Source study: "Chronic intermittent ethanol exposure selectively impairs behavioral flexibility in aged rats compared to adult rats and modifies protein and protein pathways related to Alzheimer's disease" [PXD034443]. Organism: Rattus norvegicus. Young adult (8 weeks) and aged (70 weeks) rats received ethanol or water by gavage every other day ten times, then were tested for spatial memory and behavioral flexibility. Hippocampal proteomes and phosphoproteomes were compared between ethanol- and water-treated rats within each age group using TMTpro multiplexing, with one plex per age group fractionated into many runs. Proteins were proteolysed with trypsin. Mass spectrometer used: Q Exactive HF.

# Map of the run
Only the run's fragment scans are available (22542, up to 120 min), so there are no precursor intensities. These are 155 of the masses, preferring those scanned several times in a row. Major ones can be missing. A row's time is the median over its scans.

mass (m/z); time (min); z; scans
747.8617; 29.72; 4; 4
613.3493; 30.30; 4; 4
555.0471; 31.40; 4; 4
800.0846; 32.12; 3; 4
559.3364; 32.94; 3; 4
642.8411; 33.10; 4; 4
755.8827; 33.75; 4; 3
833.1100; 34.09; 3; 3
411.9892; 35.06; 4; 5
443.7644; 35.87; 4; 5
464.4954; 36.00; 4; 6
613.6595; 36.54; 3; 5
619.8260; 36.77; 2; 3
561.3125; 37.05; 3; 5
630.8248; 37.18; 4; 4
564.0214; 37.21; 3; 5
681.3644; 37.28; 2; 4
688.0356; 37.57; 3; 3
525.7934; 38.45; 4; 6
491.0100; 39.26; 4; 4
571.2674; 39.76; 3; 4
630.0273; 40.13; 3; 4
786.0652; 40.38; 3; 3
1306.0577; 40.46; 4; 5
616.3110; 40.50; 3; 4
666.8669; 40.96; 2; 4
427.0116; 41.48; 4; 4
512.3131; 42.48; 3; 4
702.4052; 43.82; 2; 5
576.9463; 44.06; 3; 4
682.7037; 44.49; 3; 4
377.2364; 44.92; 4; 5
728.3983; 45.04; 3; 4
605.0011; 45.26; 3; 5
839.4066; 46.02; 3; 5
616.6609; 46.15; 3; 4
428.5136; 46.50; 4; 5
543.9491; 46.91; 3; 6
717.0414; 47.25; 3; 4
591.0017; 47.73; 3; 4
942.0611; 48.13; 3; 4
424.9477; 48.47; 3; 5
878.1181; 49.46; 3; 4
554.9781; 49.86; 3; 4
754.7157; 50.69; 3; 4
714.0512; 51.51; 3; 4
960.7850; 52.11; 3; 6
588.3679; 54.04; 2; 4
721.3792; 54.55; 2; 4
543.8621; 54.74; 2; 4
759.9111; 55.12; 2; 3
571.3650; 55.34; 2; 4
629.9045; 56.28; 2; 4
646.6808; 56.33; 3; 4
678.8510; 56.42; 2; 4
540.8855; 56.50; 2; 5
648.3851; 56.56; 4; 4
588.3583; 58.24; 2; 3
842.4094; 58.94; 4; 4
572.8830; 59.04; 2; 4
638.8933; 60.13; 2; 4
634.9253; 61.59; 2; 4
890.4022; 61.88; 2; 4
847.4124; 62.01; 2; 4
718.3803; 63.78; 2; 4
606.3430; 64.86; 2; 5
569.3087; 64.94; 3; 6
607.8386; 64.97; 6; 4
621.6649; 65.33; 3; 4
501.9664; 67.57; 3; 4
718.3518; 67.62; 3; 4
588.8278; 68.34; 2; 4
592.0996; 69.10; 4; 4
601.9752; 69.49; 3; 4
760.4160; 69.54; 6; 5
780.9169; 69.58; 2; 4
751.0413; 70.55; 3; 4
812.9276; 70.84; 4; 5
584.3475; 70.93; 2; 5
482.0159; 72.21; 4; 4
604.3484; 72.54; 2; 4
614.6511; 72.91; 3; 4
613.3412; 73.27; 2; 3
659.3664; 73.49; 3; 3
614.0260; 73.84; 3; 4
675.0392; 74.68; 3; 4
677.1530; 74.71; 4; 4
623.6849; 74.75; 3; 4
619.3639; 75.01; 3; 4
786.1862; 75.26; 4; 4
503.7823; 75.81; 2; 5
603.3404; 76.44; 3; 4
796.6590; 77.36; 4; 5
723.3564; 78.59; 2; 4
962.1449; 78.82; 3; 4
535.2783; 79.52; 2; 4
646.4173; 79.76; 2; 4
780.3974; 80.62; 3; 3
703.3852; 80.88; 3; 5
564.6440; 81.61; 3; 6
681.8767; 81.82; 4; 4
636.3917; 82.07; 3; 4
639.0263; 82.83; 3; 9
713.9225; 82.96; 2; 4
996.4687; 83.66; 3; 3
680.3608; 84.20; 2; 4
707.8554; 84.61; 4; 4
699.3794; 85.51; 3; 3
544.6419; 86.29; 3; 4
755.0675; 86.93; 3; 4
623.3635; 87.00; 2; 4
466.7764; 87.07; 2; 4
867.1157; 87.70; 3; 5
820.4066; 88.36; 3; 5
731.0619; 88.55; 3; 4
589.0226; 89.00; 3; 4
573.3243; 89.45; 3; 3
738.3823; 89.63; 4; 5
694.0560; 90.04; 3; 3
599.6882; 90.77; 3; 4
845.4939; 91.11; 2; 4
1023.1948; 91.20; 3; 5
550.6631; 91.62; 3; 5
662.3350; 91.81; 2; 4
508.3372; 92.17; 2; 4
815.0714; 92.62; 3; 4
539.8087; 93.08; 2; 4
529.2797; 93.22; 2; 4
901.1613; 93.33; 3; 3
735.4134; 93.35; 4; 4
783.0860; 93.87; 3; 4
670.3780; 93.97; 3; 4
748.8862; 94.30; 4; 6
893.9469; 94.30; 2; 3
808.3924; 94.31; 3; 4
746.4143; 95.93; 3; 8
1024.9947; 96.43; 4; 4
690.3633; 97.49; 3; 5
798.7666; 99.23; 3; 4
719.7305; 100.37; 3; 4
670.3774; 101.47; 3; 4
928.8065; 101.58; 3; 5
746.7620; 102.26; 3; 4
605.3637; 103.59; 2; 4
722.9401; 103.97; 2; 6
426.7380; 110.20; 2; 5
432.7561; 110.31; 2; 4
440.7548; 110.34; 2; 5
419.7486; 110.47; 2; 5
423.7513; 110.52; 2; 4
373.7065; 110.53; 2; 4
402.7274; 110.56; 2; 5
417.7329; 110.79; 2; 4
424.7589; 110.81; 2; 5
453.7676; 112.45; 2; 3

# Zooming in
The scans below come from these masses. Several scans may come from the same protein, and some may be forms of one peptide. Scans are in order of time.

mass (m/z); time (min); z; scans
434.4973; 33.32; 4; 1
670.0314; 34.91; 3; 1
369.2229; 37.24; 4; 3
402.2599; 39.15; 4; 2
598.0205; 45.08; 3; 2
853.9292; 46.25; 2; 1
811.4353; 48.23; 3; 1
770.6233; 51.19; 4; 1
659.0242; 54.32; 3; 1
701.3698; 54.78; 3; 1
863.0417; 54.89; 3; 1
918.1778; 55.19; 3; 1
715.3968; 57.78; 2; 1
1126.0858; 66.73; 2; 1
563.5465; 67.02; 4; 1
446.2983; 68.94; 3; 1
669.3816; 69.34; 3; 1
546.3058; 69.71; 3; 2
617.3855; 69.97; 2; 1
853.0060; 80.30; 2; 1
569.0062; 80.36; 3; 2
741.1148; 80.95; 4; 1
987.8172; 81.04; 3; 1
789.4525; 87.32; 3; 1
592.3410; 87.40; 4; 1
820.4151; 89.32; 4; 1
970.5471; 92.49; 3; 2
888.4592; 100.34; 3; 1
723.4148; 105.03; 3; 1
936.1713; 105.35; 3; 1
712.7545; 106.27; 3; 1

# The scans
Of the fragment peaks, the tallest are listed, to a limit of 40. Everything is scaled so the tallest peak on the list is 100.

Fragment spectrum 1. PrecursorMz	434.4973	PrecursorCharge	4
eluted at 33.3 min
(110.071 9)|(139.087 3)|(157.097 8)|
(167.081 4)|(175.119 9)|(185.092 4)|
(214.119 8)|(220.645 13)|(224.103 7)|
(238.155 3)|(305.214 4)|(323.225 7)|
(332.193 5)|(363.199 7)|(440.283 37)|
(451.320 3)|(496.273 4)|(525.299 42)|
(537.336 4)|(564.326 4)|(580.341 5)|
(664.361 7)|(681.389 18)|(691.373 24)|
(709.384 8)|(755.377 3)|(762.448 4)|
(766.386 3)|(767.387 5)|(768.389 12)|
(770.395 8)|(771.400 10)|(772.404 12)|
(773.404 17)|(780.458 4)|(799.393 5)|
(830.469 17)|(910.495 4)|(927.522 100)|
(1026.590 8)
First choice: unidentified

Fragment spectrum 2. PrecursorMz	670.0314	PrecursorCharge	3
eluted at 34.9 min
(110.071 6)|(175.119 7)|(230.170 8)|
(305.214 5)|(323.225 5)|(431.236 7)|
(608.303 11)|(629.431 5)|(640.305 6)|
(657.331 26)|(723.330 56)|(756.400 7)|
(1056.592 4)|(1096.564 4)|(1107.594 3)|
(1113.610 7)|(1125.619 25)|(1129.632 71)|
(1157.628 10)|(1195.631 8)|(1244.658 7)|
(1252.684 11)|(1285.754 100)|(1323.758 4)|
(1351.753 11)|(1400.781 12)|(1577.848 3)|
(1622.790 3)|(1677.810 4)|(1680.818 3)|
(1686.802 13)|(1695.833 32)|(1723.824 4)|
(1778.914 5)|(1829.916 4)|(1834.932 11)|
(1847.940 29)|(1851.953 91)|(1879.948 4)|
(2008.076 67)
First choice: (+304.21)-GMDDPK(+304.21)VPEQQR
ID confidence: almost certain, 99%
Protein: Carnitine O-acetyltransferase (Crat, Q704S8)
Peaks accounted for:
y8	1285.754
precursor	2008.076
b4	723.330
y5	657.331
y9	1400.781
b7	1351.753
b6	1252.684
b3	608.303
y1	175.119
y3	431.236
y6	756.400
y5-17	640.305
cleaved tag	305.214
int. PK(+304.21)V	629.431
a7	1323.758
b9	1577.848

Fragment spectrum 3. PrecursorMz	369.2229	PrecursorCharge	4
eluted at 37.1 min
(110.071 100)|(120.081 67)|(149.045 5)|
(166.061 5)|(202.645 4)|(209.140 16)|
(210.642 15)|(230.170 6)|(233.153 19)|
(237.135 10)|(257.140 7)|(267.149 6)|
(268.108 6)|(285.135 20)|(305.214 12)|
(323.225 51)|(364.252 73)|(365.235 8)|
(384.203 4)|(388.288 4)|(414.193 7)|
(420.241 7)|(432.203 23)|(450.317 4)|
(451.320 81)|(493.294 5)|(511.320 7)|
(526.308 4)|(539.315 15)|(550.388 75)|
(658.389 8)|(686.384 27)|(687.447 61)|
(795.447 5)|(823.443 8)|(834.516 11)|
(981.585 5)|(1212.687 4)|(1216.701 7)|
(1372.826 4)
First choice: (+304.21)-TSFFHVK(+304.21)
ID confidence: almost certain, 99%
Protein: AP-2 complex subunit mu (Ap2m1, P84092)
Peaks accounted for:
imm H	110.071
y1	451.320
y2	550.388
imm F	120.081
y3	687.447
int. FFH	432.203
int. FH	285.135
int. HV-28	209.140
cleaved tag	305.214
y4	834.516
int. HV	237.135
int. FH-28	257.140
b2	493.294
y5	981.585
int. FHV	384.203

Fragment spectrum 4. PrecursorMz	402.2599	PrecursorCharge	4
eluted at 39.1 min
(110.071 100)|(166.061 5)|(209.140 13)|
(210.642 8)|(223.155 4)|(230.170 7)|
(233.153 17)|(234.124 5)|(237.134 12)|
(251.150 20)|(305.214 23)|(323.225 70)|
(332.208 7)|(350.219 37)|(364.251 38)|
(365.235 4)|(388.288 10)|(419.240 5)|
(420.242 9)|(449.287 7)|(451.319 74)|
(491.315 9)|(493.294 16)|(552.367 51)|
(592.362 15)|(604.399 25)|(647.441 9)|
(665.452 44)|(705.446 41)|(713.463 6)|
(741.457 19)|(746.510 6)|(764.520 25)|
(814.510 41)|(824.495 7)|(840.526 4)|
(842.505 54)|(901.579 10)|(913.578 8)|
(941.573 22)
First choice: (+304.21)-TSVLHVLTK(+304.21)
ID confidence: almost certain, 99%
Protein: Pyruvate dehydrogenase phosphatase regulatory subunit, mitochondrial (Pdpr, A0A8I5ZQQ3)
Peaks accounted for:
imm H	110.071
y1	451.319
b5	842.505
y2	552.367
y3	665.452
a5	814.510
b4	705.446
int. VLH	350.219
y4	764.520
cleaved tag	305.214
b6	941.573
int. LH	251.150
b2	493.294
b3	592.362
int. HV-28	209.140
int. HV	237.134
y5	901.579
y3-18	647.441
a6	913.578
b5-18	824.495
int. VLHV	449.287
y4-18	746.510
int. LH-28	223.155

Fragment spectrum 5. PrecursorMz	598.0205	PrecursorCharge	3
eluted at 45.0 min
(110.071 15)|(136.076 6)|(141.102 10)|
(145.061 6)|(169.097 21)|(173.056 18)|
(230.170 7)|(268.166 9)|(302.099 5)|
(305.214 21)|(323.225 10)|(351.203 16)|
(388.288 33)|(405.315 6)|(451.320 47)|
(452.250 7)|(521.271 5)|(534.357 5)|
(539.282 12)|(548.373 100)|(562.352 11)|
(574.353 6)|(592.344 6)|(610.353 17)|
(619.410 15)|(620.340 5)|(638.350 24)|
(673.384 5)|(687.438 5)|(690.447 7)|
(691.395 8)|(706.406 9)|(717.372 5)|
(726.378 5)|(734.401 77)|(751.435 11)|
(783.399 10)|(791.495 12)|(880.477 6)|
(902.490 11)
First choice: (+304.21)-VSDQNSPVLPK(+304.21)
ID confidence: about even, 40%
Protein: ubiquitinyl hydrolase 1 (Usp24, A0A8I6A2B7), if the peptide is right
Peaks accounted for:
y2	548.373
b4	734.401
y1	451.320
cleaved tag	305.214
a4	706.406
precursor-17^3+	592.344
b4-17	717.372

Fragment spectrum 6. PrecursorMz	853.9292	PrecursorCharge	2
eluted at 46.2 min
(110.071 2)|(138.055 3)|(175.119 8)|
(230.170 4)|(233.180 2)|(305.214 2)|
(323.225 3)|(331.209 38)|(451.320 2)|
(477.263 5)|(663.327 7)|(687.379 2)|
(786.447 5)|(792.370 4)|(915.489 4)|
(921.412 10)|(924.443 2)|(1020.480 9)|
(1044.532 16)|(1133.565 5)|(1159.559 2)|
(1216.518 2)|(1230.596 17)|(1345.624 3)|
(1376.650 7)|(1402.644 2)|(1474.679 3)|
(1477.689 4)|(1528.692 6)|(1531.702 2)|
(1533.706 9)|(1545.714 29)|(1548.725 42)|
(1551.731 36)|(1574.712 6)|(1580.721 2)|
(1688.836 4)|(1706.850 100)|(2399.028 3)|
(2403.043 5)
First choice: (+304.21)-GDADEEVIQDGVR
ID confidence: almost certain, 99%
Protein: Iron-sulfur cluster assembly 1 homolog, mitochondrial (Isca1, Q80W96)
Peaks accounted for:
precursor	1706.850
y3	331.209
y11	1230.596
y9	1044.532
b6	921.412
b7	1020.480
y1	175.119
b4	663.327
b10	1376.650
b2	477.263
b8	1133.565
y7	786.447
y8	915.489
b5	792.370
y12	1345.624
cleaved tag	305.214
y10	1159.559
y6	687.379

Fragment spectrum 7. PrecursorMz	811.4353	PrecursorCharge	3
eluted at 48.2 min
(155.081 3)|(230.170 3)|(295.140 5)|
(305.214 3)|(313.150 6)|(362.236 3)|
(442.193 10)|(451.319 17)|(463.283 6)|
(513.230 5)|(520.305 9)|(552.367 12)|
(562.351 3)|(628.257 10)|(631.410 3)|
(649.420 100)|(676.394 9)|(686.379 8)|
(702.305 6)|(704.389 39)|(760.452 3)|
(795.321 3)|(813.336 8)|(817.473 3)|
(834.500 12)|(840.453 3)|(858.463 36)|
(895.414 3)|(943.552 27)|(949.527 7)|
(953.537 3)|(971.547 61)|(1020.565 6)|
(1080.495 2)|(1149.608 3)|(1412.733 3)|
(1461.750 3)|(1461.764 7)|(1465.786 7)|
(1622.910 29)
First choice: (+304.21)-GTGPSPGLPSQEAN(+0.98)GQPTK(+304.21)
ID confidence: almost certain, 99%
Protein: RELT-like protein 2 (Rell2, Q5FVJ4)
Peaks accounted for:
y3	649.420
b8	971.547
b5	704.389
b7	858.463
a8	943.552
y1	451.319
y2	552.367
y5	834.500
int. PSQEAN(+0.98)	628.257
int. PSQE	442.193
b3	520.305
a5	676.394
b5-18	686.379
y6	949.527
int. PSQ	313.150
y7	1020.565
b2	463.283
int. PSQ-18	295.140
int. PSQEA	513.230
y3-18	631.410
b1	362.236
y4-17	760.452
int. GP	155.081
b7-18	840.453
b8-18	953.537
cleaved tag	305.214
b12	1412.733
y5-17	817.473
y11	1461.750
y8	1149.608

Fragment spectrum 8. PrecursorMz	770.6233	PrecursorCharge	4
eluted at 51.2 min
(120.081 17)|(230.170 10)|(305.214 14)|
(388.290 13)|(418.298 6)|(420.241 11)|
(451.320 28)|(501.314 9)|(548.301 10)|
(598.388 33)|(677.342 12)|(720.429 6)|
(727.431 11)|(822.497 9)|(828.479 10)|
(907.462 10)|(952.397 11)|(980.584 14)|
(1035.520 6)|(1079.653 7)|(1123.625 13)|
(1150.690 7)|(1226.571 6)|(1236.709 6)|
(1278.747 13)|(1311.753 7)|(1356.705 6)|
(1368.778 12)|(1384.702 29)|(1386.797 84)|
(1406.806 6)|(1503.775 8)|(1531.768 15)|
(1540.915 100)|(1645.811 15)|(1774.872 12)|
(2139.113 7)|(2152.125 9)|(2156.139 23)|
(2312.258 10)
First choice: (+304.21)-DQEC(+57.02)DK(+304.21)FNQC(+57.02)GTC(+57.02)TEFK(+304.21)
ID confidence: almost certain, 99%
Protein: Cathepsin Z (Ctsz, Q9R1T3)
Peaks accounted for:
y2	598.388
b6	1384.702
y1	451.320
imm F	120.081
b8	1645.811
b7	1531.768
cleaved tag	305.214
b3	677.342
y3	727.431
b1	420.241
b5	952.397
y4	828.479
b2	548.301
a7	1503.775
a6	1356.705

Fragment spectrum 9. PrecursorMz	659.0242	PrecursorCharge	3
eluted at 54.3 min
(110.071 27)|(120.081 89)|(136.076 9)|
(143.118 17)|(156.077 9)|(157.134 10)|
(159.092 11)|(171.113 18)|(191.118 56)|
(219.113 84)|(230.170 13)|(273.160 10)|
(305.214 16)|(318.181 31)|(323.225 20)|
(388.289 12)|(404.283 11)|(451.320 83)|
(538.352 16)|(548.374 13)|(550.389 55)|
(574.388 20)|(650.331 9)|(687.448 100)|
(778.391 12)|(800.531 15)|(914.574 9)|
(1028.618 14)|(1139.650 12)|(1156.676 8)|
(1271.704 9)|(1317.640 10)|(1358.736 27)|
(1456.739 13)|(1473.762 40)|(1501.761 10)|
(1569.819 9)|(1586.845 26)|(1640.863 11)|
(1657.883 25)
First choice: FAVALDSDQNNIHVK(+304.21)
ID confidence: almost certain, 99%
Protein: Transcription elongation factor SPT5 (Supt5h, A0A8I5ZR84)
Peaks accounted for:
y3	687.448
imm F	120.081
b2	219.113
y1	451.320
a2	191.118
y2	550.389
y10	1473.762
b3	318.181
imm H	110.071
y9	1358.736
y11	1586.845
y12	1657.883
int. AV	171.113
int. AV-28	143.118
cleaved tag	305.214
y4	800.531
y6	1028.618
y10-17	1456.739
y7-17	1139.650
y12-17	1640.863
y11-17	1569.819
y5	914.574
y8	1271.704
y7	1156.676

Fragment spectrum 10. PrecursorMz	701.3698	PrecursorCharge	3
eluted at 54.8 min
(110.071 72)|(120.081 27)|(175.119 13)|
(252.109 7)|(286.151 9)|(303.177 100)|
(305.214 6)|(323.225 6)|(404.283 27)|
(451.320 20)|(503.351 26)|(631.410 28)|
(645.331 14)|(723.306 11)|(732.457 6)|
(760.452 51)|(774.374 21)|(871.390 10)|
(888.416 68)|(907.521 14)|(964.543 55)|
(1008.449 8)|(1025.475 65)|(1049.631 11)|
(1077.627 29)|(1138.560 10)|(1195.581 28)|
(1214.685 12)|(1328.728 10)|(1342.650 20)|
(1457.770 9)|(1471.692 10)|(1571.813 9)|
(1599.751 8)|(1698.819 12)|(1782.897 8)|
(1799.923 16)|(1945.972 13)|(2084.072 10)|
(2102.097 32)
First choice: (+304.21)-VVQEFGLHNENLDQR
ID confidence: almost certain, 99%
Protein: RNA uridylyltransferase (Tut7, A0A8I6GE00)
Peaks accounted for:
y2	303.177
imm H	110.071
y7	888.416
y8	1025.475
b6	964.543
b4	760.452
precursor	2102.097
b7	1077.627
y10	1195.581
b3	631.410
imm F	120.081
b1	404.283
b2	503.351
y6	774.374
y11	1342.650
b13	1799.923
b5	907.521
y5	645.331
y1	175.119
b8	1214.685
y14	1698.819
a7	1049.631
b9	1328.728
y12	1471.692
y7-17	871.390
y9	1138.560
b11	1571.813
b10	1457.770
y2-17	286.151
y13	1599.751
b13-17	1782.897
y8-17	1008.449
int. HN	252.109
a4	732.457
cleaved tag	305.214

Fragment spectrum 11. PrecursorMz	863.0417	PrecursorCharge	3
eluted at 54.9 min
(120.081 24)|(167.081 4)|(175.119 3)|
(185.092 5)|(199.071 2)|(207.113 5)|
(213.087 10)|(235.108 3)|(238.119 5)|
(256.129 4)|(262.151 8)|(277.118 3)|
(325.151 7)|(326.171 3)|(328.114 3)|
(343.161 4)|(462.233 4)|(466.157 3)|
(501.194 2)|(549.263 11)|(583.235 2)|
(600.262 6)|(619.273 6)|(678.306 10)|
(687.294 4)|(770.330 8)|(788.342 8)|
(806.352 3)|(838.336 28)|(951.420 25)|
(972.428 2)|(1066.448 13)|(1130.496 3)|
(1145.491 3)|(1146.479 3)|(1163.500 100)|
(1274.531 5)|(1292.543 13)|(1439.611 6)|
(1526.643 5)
First choice: QSESSVSTPSASFEPDIC(+57.02)ESAESR
ID confidence: almost certain, 99%
Protein: UBX domain-containing protein 4 (Ubxn4, Q5HZY0)
Peaks accounted for:
y10	1163.500
y7	838.336
y8	951.420
imm F	120.081
y9	1066.448
y11	1292.543
y5	549.263
int. PD	213.087
y6	678.306
y2	262.151
b8-18	788.342
b6-18	600.262
y12	1439.611
int. PSASFE	619.273
int. PS	185.092
int. PSA-18	238.119
int. SF-28	207.113
y13	1526.643
y11-18	1274.531
int. PSA	256.129
int. PS-18	167.081
int. PSAS	343.161
y4	462.233
b7-18	687.294
b12-18	1130.496
y10-18	1145.491
b3-17	328.114
y1	175.119
b8	806.352
int. FE	277.118
int. PDI	326.171
y10-17	1146.479
int. SF	235.108
b5-18	501.194
b2-17	199.071
b10-18	972.428

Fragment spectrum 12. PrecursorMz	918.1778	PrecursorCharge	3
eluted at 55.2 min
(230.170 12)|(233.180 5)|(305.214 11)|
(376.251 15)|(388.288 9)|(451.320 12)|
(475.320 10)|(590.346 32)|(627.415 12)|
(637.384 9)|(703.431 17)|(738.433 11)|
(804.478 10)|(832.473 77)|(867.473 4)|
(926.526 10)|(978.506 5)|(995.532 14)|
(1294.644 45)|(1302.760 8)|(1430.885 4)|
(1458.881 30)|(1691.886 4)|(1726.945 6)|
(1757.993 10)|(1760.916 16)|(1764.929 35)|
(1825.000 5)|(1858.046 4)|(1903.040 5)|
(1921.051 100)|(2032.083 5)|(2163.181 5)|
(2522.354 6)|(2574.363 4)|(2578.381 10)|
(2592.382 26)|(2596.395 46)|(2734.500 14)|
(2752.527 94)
First choice: (+304.21)-AVDLEPPK(+304.21)PSDQETGEK(+304.21)
ID confidence: almost certain, 99%
Protein: Protein Niban 2 (Niban2, B4F7E8)
Peaks accounted for:
y12	1921.051
precursor	2752.527
b5	832.473
y9	1294.644
b3	590.346
b8	1458.881
b4	703.431
b1	376.251
y6	995.532
int. PPK(+304.21)	627.415
y1	451.320
y4	738.433
cleaved tag	305.214
int. PPK(+304.21)PSD	926.526
b2	475.320
b11	1757.993
a5	804.478
y3	637.384
y10	1726.945
y12-18	1903.040
y6-17	978.506
y13-18	2032.083
y14	2163.181
y5	867.473
a8	1430.885

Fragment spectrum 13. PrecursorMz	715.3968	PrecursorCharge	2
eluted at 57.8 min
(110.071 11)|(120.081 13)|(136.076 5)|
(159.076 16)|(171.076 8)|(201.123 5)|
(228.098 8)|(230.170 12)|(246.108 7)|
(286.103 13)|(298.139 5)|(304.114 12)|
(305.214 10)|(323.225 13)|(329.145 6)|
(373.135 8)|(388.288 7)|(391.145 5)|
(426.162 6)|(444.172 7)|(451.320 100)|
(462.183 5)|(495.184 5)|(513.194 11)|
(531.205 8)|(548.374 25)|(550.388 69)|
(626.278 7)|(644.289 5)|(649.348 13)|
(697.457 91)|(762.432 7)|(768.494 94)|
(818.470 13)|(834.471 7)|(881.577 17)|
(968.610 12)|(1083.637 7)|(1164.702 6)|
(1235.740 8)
First choice: SASTDSLAFVK(+304.21)
ID confidence: almost certain, 99%
Protein: Carnitine O-acetyltransferase (Crat, Q704S8)
Peaks accounted for:
y1	451.320
y4	768.494
y3	697.457
y2	550.388
y5	881.577
b2	159.076
int. STD-18	286.103
imm F	120.081
int. STD	304.114
y6	968.610
cleaved tag	305.214
b6-18	531.205
b3-18	228.098
b5-18	444.172
y7	1083.637
b3	246.108
b4-18	329.145
b5	462.183
int. STDS	391.145
b7-18	644.289
int. SL	201.123

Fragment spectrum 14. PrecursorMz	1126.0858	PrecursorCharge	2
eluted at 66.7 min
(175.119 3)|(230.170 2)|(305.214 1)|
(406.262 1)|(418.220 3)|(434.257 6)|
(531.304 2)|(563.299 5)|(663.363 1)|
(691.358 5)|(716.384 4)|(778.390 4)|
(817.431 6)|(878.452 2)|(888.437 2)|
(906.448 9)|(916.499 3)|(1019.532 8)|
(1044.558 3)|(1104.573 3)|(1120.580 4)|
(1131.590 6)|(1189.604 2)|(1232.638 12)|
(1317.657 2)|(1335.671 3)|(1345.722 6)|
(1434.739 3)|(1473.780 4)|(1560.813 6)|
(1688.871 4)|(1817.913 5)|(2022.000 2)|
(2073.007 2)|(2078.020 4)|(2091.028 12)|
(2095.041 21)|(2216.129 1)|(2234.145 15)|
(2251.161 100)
First choice: (+304.21)-EEQSQITSQVTGQIGWR
ID confidence: almost certain, 99%
Protein: AP-2 complex subunit mu (Ap2m1, P84092)
Peaks accounted for:
precursor	2251.161
y11	1232.638
b5	906.448
b6	1019.532
y14	1560.813
y12	1345.722
b1	434.257
y10	1131.590
y7	817.431
b3	691.358
y16	1817.913
b2	563.299
y15	1688.871
b7	1120.580
b4	778.390
y6	716.384
y13	1473.780
y8	916.499
y1	175.119
b10	1434.739
y3	418.220
y9	1044.558
b9	1335.671
b5-18	888.437
b8-18	1189.604
a5	878.452
y4	531.304
b9-18	1317.657
a1	406.262
a3	663.363
cleaved tag	305.214

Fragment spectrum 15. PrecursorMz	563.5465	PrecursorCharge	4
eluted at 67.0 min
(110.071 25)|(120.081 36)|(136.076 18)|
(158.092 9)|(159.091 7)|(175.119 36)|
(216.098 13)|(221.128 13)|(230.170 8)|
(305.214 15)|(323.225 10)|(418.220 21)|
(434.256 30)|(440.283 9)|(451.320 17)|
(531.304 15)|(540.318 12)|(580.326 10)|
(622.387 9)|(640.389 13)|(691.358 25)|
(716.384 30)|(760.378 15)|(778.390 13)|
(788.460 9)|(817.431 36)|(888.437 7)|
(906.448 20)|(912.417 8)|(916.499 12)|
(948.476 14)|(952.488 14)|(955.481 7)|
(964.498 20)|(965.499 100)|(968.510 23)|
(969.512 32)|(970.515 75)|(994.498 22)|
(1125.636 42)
Same neutral mass as scan 14, in a different charge state and at about the same time. Recurring here: scan 14's b4, b5, y1, y3, y4, y6, y7 and y8.
First choice: (+304.21)-EEQSQITSQVTGQIGWR
ID confidence: almost certain, 99%
Protein: AP-2 complex subunit mu (Ap2m1, P84092)
Peaks accounted for:
y7	817.431
y1	175.119
y6	716.384
b1	434.256
b3	691.358
y3	418.220
b5	906.448
cleaved tag	305.214
b4-18	760.378
y4	531.304
b4	778.390
y8	916.499
y1-17	158.092
b5-18	888.437
imm W	159.091

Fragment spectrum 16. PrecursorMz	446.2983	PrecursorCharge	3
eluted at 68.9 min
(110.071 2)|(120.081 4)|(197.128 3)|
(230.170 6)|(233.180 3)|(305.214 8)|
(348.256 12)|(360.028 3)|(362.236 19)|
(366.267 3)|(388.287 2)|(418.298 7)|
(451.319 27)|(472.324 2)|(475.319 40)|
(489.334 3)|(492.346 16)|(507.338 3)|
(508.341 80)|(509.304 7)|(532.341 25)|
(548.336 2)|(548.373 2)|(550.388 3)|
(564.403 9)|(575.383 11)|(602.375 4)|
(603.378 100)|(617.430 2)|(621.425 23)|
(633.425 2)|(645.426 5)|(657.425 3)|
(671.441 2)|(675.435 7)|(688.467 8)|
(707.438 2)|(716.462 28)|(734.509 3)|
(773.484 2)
First choice: (+304.21)-GLQILGK(+304.21)
ID confidence: more likely than not, 65%
Other possibilities: (+304.21)-LGQLGLK(+304.21) - less likely, 25%
Peaks accounted for (top candidate):
b3	603.378
y2	508.341
b2	475.319
b4	716.462
y1	451.319
y3	621.425
b1	362.236
a3	575.383
a4	688.467
cleaved tag	305.214
y4	734.509

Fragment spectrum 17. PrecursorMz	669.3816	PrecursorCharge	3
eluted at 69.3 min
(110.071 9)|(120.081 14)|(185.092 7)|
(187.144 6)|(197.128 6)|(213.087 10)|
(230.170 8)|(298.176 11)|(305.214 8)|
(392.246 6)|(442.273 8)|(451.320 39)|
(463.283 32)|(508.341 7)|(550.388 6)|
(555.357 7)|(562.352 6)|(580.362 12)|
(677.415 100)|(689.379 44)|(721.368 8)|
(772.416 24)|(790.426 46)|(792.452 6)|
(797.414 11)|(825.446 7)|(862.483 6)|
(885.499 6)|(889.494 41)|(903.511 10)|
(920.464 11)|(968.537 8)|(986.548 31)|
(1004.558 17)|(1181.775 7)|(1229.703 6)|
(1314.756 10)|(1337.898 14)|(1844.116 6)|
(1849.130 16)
First choice: (+304.21)-SAPETLTLPDPEK(+304.21)
ID confidence: almost certain, 99%
Protein: Phosphatidylinositol transfer protein, cytoplasmic 1 (Pitpnc1, A0A8I6A182)
Peaks accounted for:
y3	677.415
b5	790.426
b4	689.379
y5	889.494
y1	451.320
b2	463.283
b7-18	986.548
b7	1004.558
y2	580.362
b6	903.511
int. PD	213.087
cleaved tag	305.214
int. PD-28	185.092
b1	392.246
b6-18	885.499
y2-18	562.352

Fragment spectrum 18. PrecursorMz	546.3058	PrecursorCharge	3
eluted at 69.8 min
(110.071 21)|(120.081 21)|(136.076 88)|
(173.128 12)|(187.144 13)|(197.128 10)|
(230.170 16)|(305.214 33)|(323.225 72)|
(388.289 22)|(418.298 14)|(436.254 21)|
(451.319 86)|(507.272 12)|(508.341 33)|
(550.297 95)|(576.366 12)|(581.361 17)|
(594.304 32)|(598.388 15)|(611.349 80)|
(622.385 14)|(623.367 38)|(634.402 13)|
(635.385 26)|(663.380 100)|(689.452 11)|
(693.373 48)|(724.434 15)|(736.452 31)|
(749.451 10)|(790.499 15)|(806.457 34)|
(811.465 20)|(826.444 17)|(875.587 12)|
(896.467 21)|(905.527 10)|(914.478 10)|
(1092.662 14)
First choice: (+304.21)-MNLYSLC(+57.02)K(+304.21)
ID confidence: almost certain, 99%
Protein: Serine/threonine-protein kinase Nek7 (Nek7, D3ZBE5)
Peaks accounted for:
b3	663.380
b2	550.297
imm Y	136.076
y1	451.319
y2	611.349
cleaved tag	305.214
a3	635.385
b1	436.254
y4	811.465
b4	826.444
y3	724.434

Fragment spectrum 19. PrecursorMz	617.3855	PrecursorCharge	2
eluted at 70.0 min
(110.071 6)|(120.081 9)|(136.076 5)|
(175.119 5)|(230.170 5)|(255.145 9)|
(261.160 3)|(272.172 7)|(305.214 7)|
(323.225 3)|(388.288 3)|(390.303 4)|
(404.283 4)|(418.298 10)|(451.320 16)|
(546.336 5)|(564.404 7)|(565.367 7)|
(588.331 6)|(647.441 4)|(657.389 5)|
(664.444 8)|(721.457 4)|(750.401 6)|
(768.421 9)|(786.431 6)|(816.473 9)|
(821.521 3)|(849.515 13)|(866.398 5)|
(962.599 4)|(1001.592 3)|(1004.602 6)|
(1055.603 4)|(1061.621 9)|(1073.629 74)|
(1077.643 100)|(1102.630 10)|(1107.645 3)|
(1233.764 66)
First choice: (+304.21)-LFVGQIPR
ID confidence: highly likely, 95%
Protein: CUGBP Elav-like family member 3 (Celf3, A0A8I6AGJ7)
Peaks accounted for:
precursor	1233.764
b5	849.515
b1	418.298
y7	816.473
y2-17	255.145
imm F	120.081
y2	272.172
cleaved tag	305.214
b2	565.367
y1	175.119
b4	721.457
a1	390.303
b6	962.599
a5	821.521

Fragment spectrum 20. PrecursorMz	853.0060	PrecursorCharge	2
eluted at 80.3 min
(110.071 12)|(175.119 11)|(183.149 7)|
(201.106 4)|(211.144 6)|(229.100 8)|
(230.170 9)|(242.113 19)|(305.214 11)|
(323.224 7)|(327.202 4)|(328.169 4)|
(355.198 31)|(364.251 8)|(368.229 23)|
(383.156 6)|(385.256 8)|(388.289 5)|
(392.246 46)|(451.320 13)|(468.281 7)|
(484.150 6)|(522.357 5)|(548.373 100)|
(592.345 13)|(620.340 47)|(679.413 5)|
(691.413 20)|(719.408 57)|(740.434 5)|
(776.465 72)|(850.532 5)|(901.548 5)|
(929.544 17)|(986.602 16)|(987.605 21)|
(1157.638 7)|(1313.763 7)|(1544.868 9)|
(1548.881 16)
First choice: (+304.21)-SPMVPLPMPK(+304.21)
ID confidence: almost certain, 99%
Protein: Carnitine O-acetyltransferase (Crat, Q704S8)
Peaks accounted for:
y2	548.373
y4	776.465
b4	719.408
b3	620.340
b1	392.246
a4	691.413
b6	929.544
y6	986.602
y1	451.320
a3	592.345
cleaved tag	305.214
int. PM	229.100
a1	364.251
b8	1157.638
y9	1313.763
int. PL-28	183.149
int. PL	211.144
a6	901.548
y3	679.413
int. PMV	328.169
int. PM-28	201.106

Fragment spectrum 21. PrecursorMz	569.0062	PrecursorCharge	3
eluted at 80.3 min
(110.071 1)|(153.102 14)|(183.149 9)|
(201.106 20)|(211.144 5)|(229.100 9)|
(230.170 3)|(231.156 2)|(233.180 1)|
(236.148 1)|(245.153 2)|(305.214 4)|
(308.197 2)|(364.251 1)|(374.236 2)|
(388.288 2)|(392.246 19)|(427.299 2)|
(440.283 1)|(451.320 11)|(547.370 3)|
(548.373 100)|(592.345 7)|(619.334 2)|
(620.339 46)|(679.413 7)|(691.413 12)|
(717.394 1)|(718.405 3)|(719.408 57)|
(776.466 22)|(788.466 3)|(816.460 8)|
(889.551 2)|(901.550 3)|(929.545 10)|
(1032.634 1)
Same neutral mass as scan 20, at another charge and at about the same time. The peaks in common include that scan's b1, b3, b4, b6, y1, y2, y3 and y4.
First choice: (+304.21)-SPMVPLPMPK(+304.21)
ID confidence: almost certain, 99%
Protein: Carnitine O-acetyltransferase (Crat, Q704S8)
Peaks accounted for:
y2	548.373
b4	719.408
b3	620.339
y4	776.466
int. PM-28	201.106
b1	392.246
a4	691.413
y1	451.320
b6	929.545
int. PL-28	183.149
int. PM	229.100
b5	816.460
y3	679.413
a3	592.345
int. PL	211.144
cleaved tag	305.214
a6	901.550
a5	788.466
int. PLP	308.197
y5	889.551
a1	364.251

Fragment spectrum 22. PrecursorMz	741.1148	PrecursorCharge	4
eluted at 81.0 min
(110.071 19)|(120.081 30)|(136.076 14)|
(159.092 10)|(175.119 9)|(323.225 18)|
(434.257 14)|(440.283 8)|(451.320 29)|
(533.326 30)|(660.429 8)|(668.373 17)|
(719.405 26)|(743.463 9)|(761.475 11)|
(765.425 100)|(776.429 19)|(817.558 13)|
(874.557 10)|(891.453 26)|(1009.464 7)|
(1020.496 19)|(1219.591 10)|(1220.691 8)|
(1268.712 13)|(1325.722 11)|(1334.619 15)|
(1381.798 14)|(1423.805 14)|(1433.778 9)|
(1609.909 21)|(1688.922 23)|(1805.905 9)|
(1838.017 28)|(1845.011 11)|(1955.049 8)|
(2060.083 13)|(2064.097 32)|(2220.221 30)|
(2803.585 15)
First choice: (+304.21)-EVWGDEQADFVC(+57.02)NTLQPGC(+57.02)K(+304.21)
ID confidence: almost certain, 99%
Protein: Gap junction beta-2 protein (Gjb2, P21994)
Peaks accounted for:
y4	765.425
imm F	120.081
b2	533.326
y1	451.320
b5	891.453
b3	719.405
b4	776.429
b6	1020.496
y3	668.373
b9	1334.619
b1	434.257
b8	1219.591
imm W	159.092
Probably co-isolated: (+304.21)-EILTLLQGVHQGTGFQDIPK(+304.21)R, charge 4, m/z 740.43; its peaks: y1 175.119, b3 660.429, b4 761.475, y4 817.558, b5 874.557

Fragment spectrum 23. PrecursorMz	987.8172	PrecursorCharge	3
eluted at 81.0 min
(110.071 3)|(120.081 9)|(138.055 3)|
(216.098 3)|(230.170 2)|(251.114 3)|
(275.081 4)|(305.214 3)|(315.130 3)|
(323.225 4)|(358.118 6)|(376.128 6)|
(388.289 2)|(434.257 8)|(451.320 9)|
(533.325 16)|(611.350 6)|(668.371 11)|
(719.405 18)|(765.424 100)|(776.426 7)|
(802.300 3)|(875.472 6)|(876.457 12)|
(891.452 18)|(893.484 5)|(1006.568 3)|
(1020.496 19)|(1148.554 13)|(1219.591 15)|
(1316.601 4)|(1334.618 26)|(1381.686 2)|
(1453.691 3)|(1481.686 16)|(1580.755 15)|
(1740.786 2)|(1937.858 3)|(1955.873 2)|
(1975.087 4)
Same neutral mass as scan 22, at another charge and at about the same time. Recurring here: that scan's b4, b5, b6, b8, b9, y1, y3 and y4.
First choice: (+304.21)-EVWGDEQADFVC(+57.02)NTLQPGC(+57.02)K(+304.21)
ID confidence: almost certain, 99%
Protein: Gap junction beta-2 protein (Gjb2, P21994)
Peaks accounted for:
y4	765.424
b9	1334.618
b6	1020.496
b3	719.405
b5	891.452
b2	533.325
b10	1481.686
b8	1219.591
b11	1580.755
b7	1148.554
y5-17	876.457
y3	668.371
y1	451.320
imm F	120.081
b1	434.257
b4	776.426
int. C(+57.02)NT-18	358.118
y2	611.350
int. C(+57.02)NT	376.128
y5	893.484
int. C(+57.02)N	275.081
b9-18	1316.601
y6	1006.568
a10	1453.691
cleaved tag	305.214
int. QAD	315.130
int. NT	216.098
b14-18	1937.858
b12	1740.786
y9	1381.686
b14	1955.873

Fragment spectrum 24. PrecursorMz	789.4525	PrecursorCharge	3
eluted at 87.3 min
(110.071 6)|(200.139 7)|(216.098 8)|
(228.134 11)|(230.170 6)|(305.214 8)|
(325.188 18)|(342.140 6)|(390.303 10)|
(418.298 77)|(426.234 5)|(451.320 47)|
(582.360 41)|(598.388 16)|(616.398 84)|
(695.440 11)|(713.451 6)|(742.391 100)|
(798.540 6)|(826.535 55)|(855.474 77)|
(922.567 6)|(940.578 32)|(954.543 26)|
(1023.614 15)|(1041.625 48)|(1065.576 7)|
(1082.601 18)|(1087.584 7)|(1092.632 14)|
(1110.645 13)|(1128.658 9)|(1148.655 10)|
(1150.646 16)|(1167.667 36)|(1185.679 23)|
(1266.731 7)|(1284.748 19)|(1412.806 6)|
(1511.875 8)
First choice: (+304.21)-IPTPLNTSGVQVIC(+57.02)MK(+304.21)
ID confidence: almost certain, 99%
Protein: AP-2 complex subunit mu (Ap2m1, P84092)
Peaks accounted for:
y3	742.391
b3	616.398
b1	418.298
y4	855.474
b5	826.535
b7	1041.625
y1	451.320
y2	582.360
b9-18	1167.667
b6	940.578
y5	954.543
b9	1185.679
b10	1284.748
y6	1082.601
int. PLN	325.188
b3-18	598.388
b7-18	1023.614
b8-18	1110.645
int. LN	228.134
b4-18	695.440
a1	390.303
b8	1128.658
b12	1511.875
cleaved tag	305.214
int. NT	216.098
y6-17	1065.576
int. LN-28	200.139
b10-18	1266.731
b4	713.451
b6-18	922.567
a5	798.540
b11	1412.806
int. TPLN	426.234

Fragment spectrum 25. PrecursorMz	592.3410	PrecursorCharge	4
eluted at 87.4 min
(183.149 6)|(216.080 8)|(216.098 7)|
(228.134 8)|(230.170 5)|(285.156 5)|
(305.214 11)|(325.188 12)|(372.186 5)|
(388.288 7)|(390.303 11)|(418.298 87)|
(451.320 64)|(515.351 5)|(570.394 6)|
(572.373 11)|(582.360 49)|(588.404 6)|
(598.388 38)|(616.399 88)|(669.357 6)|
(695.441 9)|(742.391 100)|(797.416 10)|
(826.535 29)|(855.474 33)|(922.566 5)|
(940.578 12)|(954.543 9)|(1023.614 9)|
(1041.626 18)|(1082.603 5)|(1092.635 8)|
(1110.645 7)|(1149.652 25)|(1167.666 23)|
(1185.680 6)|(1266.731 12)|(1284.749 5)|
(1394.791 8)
The same neutral mass as scan 24, in a different charge state and at about the same time. The peaks in common include that scan's b9, b10, y1, y2, y3, y4, y5 and y6.
First choice: (+304.21)-IPTPLNTSGVQVIC(+57.02)MK(+304.21)
ID confidence: almost certain, 99%
Protein: AP-2 complex subunit mu (Ap2m1, P84092)
Peaks accounted for:
y3	742.391
b3	616.399
b1	418.298
y1	451.320
y2	582.360
b3-18	598.388
y4	855.474
b5	826.535
b9-18	1167.666
b7	1041.626
int. PLN	325.188
b10-18	1266.731
b6	940.578
cleaved tag	305.214
a1	390.303
b7-18	1023.614
b4-18	695.441
y5	954.543
int. LN	228.134
b11-18	1394.791
b8-18	1110.645
int. NT	216.098
b9	1185.680
a3	588.404
b10	1284.749
b2	515.351
y6	1082.603
int. GVQ	285.156
b6-18	922.566
int. SGVQ	372.186

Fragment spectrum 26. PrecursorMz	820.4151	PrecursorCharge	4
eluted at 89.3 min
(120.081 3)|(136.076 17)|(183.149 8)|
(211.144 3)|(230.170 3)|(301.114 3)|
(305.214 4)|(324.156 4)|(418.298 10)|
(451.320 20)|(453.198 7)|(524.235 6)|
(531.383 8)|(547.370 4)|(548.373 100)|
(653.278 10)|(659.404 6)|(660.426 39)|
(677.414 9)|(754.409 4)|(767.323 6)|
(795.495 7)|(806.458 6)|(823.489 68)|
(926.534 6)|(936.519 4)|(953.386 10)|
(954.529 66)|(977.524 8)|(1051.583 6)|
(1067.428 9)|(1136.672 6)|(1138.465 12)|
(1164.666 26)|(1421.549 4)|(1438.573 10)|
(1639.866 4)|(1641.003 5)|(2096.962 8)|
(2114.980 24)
First choice: (+304.21)-LLEYMPLPPEEAENGENAGNEEPK(+304.21)
ID confidence: almost certain, 99%
Protein: Apoptosis inhibitor 5 (Api5, B1WC49)
Peaks accounted for:
y2	548.373
b4	823.489
b5	954.529
b3	660.426
b7	1164.666
y17	2114.980
y1	451.320
imm Y	136.076
b1	418.298
int. PPEEAE	653.278
y3	677.414
y17-18	2096.962
y6	977.524
int. PL-28	183.149
b2	531.383
int. PPEE	453.198
a4	795.495
b6	1051.583
y3-18	659.404
a5	926.534
int. PPEEA	524.235
y4	806.458
a7	1136.672
cleaved tag	305.214
int. PPE	324.156
b5-18	936.519
int. PL	211.144
int. ENG	301.114

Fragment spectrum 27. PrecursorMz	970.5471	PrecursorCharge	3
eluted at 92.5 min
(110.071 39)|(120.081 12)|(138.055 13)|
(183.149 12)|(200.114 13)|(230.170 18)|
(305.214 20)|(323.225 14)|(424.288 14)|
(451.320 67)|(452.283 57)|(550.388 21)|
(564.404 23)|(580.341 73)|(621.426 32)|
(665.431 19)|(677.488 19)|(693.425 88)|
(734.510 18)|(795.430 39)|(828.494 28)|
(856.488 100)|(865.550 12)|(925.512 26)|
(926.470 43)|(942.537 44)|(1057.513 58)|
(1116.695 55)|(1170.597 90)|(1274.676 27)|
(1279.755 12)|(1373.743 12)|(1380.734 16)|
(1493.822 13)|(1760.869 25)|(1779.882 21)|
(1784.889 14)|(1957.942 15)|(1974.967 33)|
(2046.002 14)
First choice: (+304.21)-FTQNMMLPIIHYPNEVIIK(+304.21)
ID confidence: almost certain, 98%
Protein: Reticulon 4 interacting protein 1 (Rtn4ip1, A0ABK0LH61)
Peaks accounted for:
b7	1170.597
y1	451.320
b6	1057.513
b1	452.283
y7	1116.695
b5	926.470
b4	795.430
imm H	110.071
y2	564.404
cleaved tag	305.214
y3	677.488
b9	1380.734
a1	424.288
b10	1493.822
y8	1279.755
imm F	120.081

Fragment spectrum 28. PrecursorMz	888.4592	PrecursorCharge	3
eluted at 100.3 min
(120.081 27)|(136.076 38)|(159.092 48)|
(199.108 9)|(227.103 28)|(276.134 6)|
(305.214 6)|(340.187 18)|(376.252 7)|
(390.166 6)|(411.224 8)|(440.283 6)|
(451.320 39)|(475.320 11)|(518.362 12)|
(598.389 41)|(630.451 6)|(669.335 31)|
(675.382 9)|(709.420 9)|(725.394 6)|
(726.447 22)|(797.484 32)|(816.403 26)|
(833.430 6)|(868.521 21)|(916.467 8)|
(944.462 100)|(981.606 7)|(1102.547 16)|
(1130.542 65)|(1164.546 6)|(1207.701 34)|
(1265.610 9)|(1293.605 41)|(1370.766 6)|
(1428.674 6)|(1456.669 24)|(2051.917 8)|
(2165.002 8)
First choice: (+304.21)-FGC(+57.02)FQWYYPELAAQFK(+304.21)
ID confidence: almost certain, 99%
Protein: Protein XRP2 (Rp2, A6JZU2)
Peaks accounted for:
b5	944.462
b6	1130.542
imm W	159.092
y2	598.389
b7	1293.605
y1	451.320
imm Y	136.076
y8	1207.701
y4	797.484
b3	669.335
int. PE	227.103
imm F	120.081
b4	816.403
b8	1456.669
y3	726.447
y5	868.521
int. PEL	340.187
a6	1102.547
y3-17	709.420
a7	1265.610
int. PE-28	199.108
int. PELA	411.224
a5	916.467
y6	981.606
a8	1428.674
int. FQ	276.134
int. YPE	390.166
y9	1370.766
cleaved tag	305.214

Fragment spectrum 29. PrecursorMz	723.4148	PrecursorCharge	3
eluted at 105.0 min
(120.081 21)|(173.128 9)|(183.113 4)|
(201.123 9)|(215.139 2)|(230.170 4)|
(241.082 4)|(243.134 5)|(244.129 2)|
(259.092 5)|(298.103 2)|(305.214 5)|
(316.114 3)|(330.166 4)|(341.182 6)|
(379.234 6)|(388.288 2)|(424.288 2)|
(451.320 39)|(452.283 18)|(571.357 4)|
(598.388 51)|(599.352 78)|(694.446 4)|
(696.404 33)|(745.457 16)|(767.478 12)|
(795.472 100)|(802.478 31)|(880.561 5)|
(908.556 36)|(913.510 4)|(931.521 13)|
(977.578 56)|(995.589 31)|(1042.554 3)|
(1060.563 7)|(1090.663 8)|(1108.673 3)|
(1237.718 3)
First choice: (+304.21)-FFPVISLEEGFFK(+304.21)
ID confidence: almost certain, 99%
Protein: G protein-activated inward rectifier potassium channel 1 (Kcnj3, P63251)
Peaks accounted for:
b4	795.472
b2	599.352
b6-18	977.578
y2	598.388
y1	451.320
b5	908.556
b3	696.404
b6	995.589
y4	802.478
imm F	120.081
b1	452.283
y3	745.457
y5	931.521
a4	767.478
int. IS-28	173.128
int. IS	201.123
b7-18	1090.663
y6	1060.563
int. EE	259.092
cleaved tag	305.214
int. LE	243.134
a5	880.561
int. EE-18	241.082
int. IS-18	183.113
a2	571.357
int. SLE	330.166
y5-18	913.510
b7	1108.673
int. EEG	316.114
b8	1237.718
y6-18	1042.554
int. LE-28	215.139
a1	424.288
int. EEG-18	298.103

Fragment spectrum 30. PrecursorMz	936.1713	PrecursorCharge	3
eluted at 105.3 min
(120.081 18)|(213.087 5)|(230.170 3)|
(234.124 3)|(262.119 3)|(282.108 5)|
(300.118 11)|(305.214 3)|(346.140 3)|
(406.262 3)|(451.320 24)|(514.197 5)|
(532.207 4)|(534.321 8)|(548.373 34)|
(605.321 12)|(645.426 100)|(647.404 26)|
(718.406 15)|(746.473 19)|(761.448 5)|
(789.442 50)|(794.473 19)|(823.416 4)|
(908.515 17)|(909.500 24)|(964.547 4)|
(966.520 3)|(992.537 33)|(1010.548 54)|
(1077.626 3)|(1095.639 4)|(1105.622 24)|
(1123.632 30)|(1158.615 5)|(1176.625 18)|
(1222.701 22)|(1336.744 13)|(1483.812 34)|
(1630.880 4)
First choice: (+304.21)-TQLFDTLVNFFPDSMTPPK(+304.21)
ID confidence: almost certain, 99%
Protein: Muskelin (Mkln1, Q99PV3)
Peaks accounted for:
y3	645.426
b6	1010.548
y2	548.373
b10	1483.812
b6-18	992.537
b7	1123.632
b3	647.404
y1	451.320
b7-18	1105.622
b5	909.500
b8	1222.701
b4	794.473
y4	746.473
y8	1176.625
imm F	120.081
b9	1336.744
int. PDS	300.118
b2	534.321
int. PD	213.087
y8-18	1158.615
int. PDS-18	282.108
b11	1630.880
a7	1095.639
int. PDSMT	532.207
y6	964.547
cleaved tag	305.214
int. NF-28	234.124
int. NF	262.119
b1	406.262

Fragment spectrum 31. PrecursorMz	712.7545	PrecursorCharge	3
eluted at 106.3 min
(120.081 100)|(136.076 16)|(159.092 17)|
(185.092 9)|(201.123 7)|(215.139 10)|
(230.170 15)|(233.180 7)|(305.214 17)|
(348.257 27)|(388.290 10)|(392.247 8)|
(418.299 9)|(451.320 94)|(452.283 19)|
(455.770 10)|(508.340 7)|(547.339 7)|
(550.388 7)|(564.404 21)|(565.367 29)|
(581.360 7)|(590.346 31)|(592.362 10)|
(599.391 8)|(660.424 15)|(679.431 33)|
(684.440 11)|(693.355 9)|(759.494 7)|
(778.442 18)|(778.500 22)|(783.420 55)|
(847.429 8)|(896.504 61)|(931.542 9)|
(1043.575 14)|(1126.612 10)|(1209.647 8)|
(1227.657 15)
First choice: (+304.21)-YLSDLFTTLVDLK(+304.21)
ID confidence: almost certain, 98%
Protein: G protein-activated inward rectifier potassium channel 1 (Kcnj3, P63251) (or a close relative)
Peaks accounted for:
imm F	120.081
y1	451.320
b5	896.504
b4	783.420
y3	679.431
y4	778.500
y2	564.404
y11^2+	778.442
cleaved tag	305.214
imm Y	136.076
b8-18	1227.657
b6	1043.575
int. TL	215.139
b7-18	1126.612
y7^2+	547.339
int. LS	201.123
b2	581.360

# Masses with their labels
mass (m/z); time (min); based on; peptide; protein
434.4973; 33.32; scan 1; no label; -
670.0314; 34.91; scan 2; (+304.21)-GMDDPK(+304.21)VPEQQR; Crat
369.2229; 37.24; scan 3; (+304.21)-TSFFHVK(+304.21); Ap2m1
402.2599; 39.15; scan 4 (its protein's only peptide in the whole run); (+304.21)-TSVLHVLTK(+304.21); Pdpr (rests on one peptide)
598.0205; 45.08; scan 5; (+304.21)-VSDQNSPVLPK(+304.21) (only a guess); Usp24, if the peptide is right
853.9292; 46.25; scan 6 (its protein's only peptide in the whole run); (+304.21)-GDADEEVIQDGVR; Isca1 (rests on one peptide)
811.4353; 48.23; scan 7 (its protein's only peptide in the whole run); (+304.21)-GTGPSPGLPSQEAN(+0.98)GQPTK(+304.21); Rell2 (rests on one peptide)
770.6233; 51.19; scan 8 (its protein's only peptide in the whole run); (+304.21)-DQEC(+57.02)DK(+304.21)FNQC(+57.02)GTC(+57.02)TEFK(+304.21); Ctsz (rests on one peptide)
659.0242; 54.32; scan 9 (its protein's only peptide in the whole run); FAVALDSDQNNIHVK(+304.21); Supt5h (rests on one peptide)
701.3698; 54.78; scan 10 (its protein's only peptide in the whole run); (+304.21)-VVQEFGLHNENLDQR; Tut7 (rests on one peptide)
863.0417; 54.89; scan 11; QSESSVSTPSASFEPDIC(+57.02)ESAESR; Ubxn4
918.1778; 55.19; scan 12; (+304.21)-AVDLEPPK(+304.21)PSDQETGEK(+304.21); Niban2
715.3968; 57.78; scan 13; SASTDSLAFVK(+304.21); Crat
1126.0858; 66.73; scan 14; (+304.21)-EEQSQITSQVTGQIGWR; Ap2m1
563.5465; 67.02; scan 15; (+304.21)-EEQSQITSQVTGQIGWR; Ap2m1
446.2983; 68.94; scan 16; (+304.21)-GLQILGK(+304.21) (uncertain); -
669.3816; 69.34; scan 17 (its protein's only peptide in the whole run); (+304.21)-SAPETLTLPDPEK(+304.21); Pitpnc1 (rests on one peptide)
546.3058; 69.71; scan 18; (+304.21)-MNLYSLC(+57.02)K(+304.21); Nek7
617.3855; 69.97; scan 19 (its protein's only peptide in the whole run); (+304.21)-LFVGQIPR; Celf3 (rests on one peptide)
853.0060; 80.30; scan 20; (+304.21)-SPMVPLPMPK(+304.21); Crat
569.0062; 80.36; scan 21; (+304.21)-SPMVPLPMPK(+304.21); Crat
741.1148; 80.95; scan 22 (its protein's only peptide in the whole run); (+304.21)-EVWGDEQADFVC(+57.02)NTLQPGC(+57.02)K(+304.21); Gjb2 (rests on one peptide)
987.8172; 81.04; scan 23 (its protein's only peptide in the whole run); (+304.21)-EVWGDEQADFVC(+57.02)NTLQPGC(+57.02)K(+304.21); Gjb2 (rests on one peptide)
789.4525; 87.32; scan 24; (+304.21)-IPTPLNTSGVQVIC(+57.02)MK(+304.21); Ap2m1
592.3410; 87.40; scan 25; (+304.21)-IPTPLNTSGVQVIC(+57.02)MK(+304.21); Ap2m1
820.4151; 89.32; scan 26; (+304.21)-LLEYMPLPPEEAENGENAGNEEPK(+304.21); Api5
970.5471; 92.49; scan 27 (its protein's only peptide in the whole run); (+304.21)-FTQNMMLPIIHYPNEVIIK(+304.21); Rtn4ip1 (rests on one peptide)
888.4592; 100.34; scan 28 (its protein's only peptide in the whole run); (+304.21)-FGC(+57.02)FQWYYPELAAQFK(+304.21); Rp2 (rests on one peptide)
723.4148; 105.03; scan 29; (+304.21)-FFPVISLEEGFFK(+304.21); Kcnj3
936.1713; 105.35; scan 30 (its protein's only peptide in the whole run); (+304.21)-TQLFDTLVNFFPDSMTPPK(+304.21); Mkln1 (rests on one peptide)
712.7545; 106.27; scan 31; (+304.21)-YLSDLFTTLVDLK(+304.21); Kcnj3 (or a close relative)

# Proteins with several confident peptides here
- Scans 2, 13, 20 and 21: 3 peptides of Carnitine O-acetyltransferase (Crat, Q704S8). These scans cover residues 370-379 and 470-492 of its 626 residues.
- Scans 3, 14, 15, 24 and 25: 3 peptides of AP-2 complex subunit mu (Ap2m1, P84092). These scans cover residues 53-59, 146-162 and 324-339 of its 435 residues.
- Scans 29 and 31: 2 peptides of G protein-activated inward rectifier potassium channel 1 (Kcnj3, P63251). These scans cover residues 67-79 and 327-339 of its 501 residues. 1 of the peptides could also come from a close relative.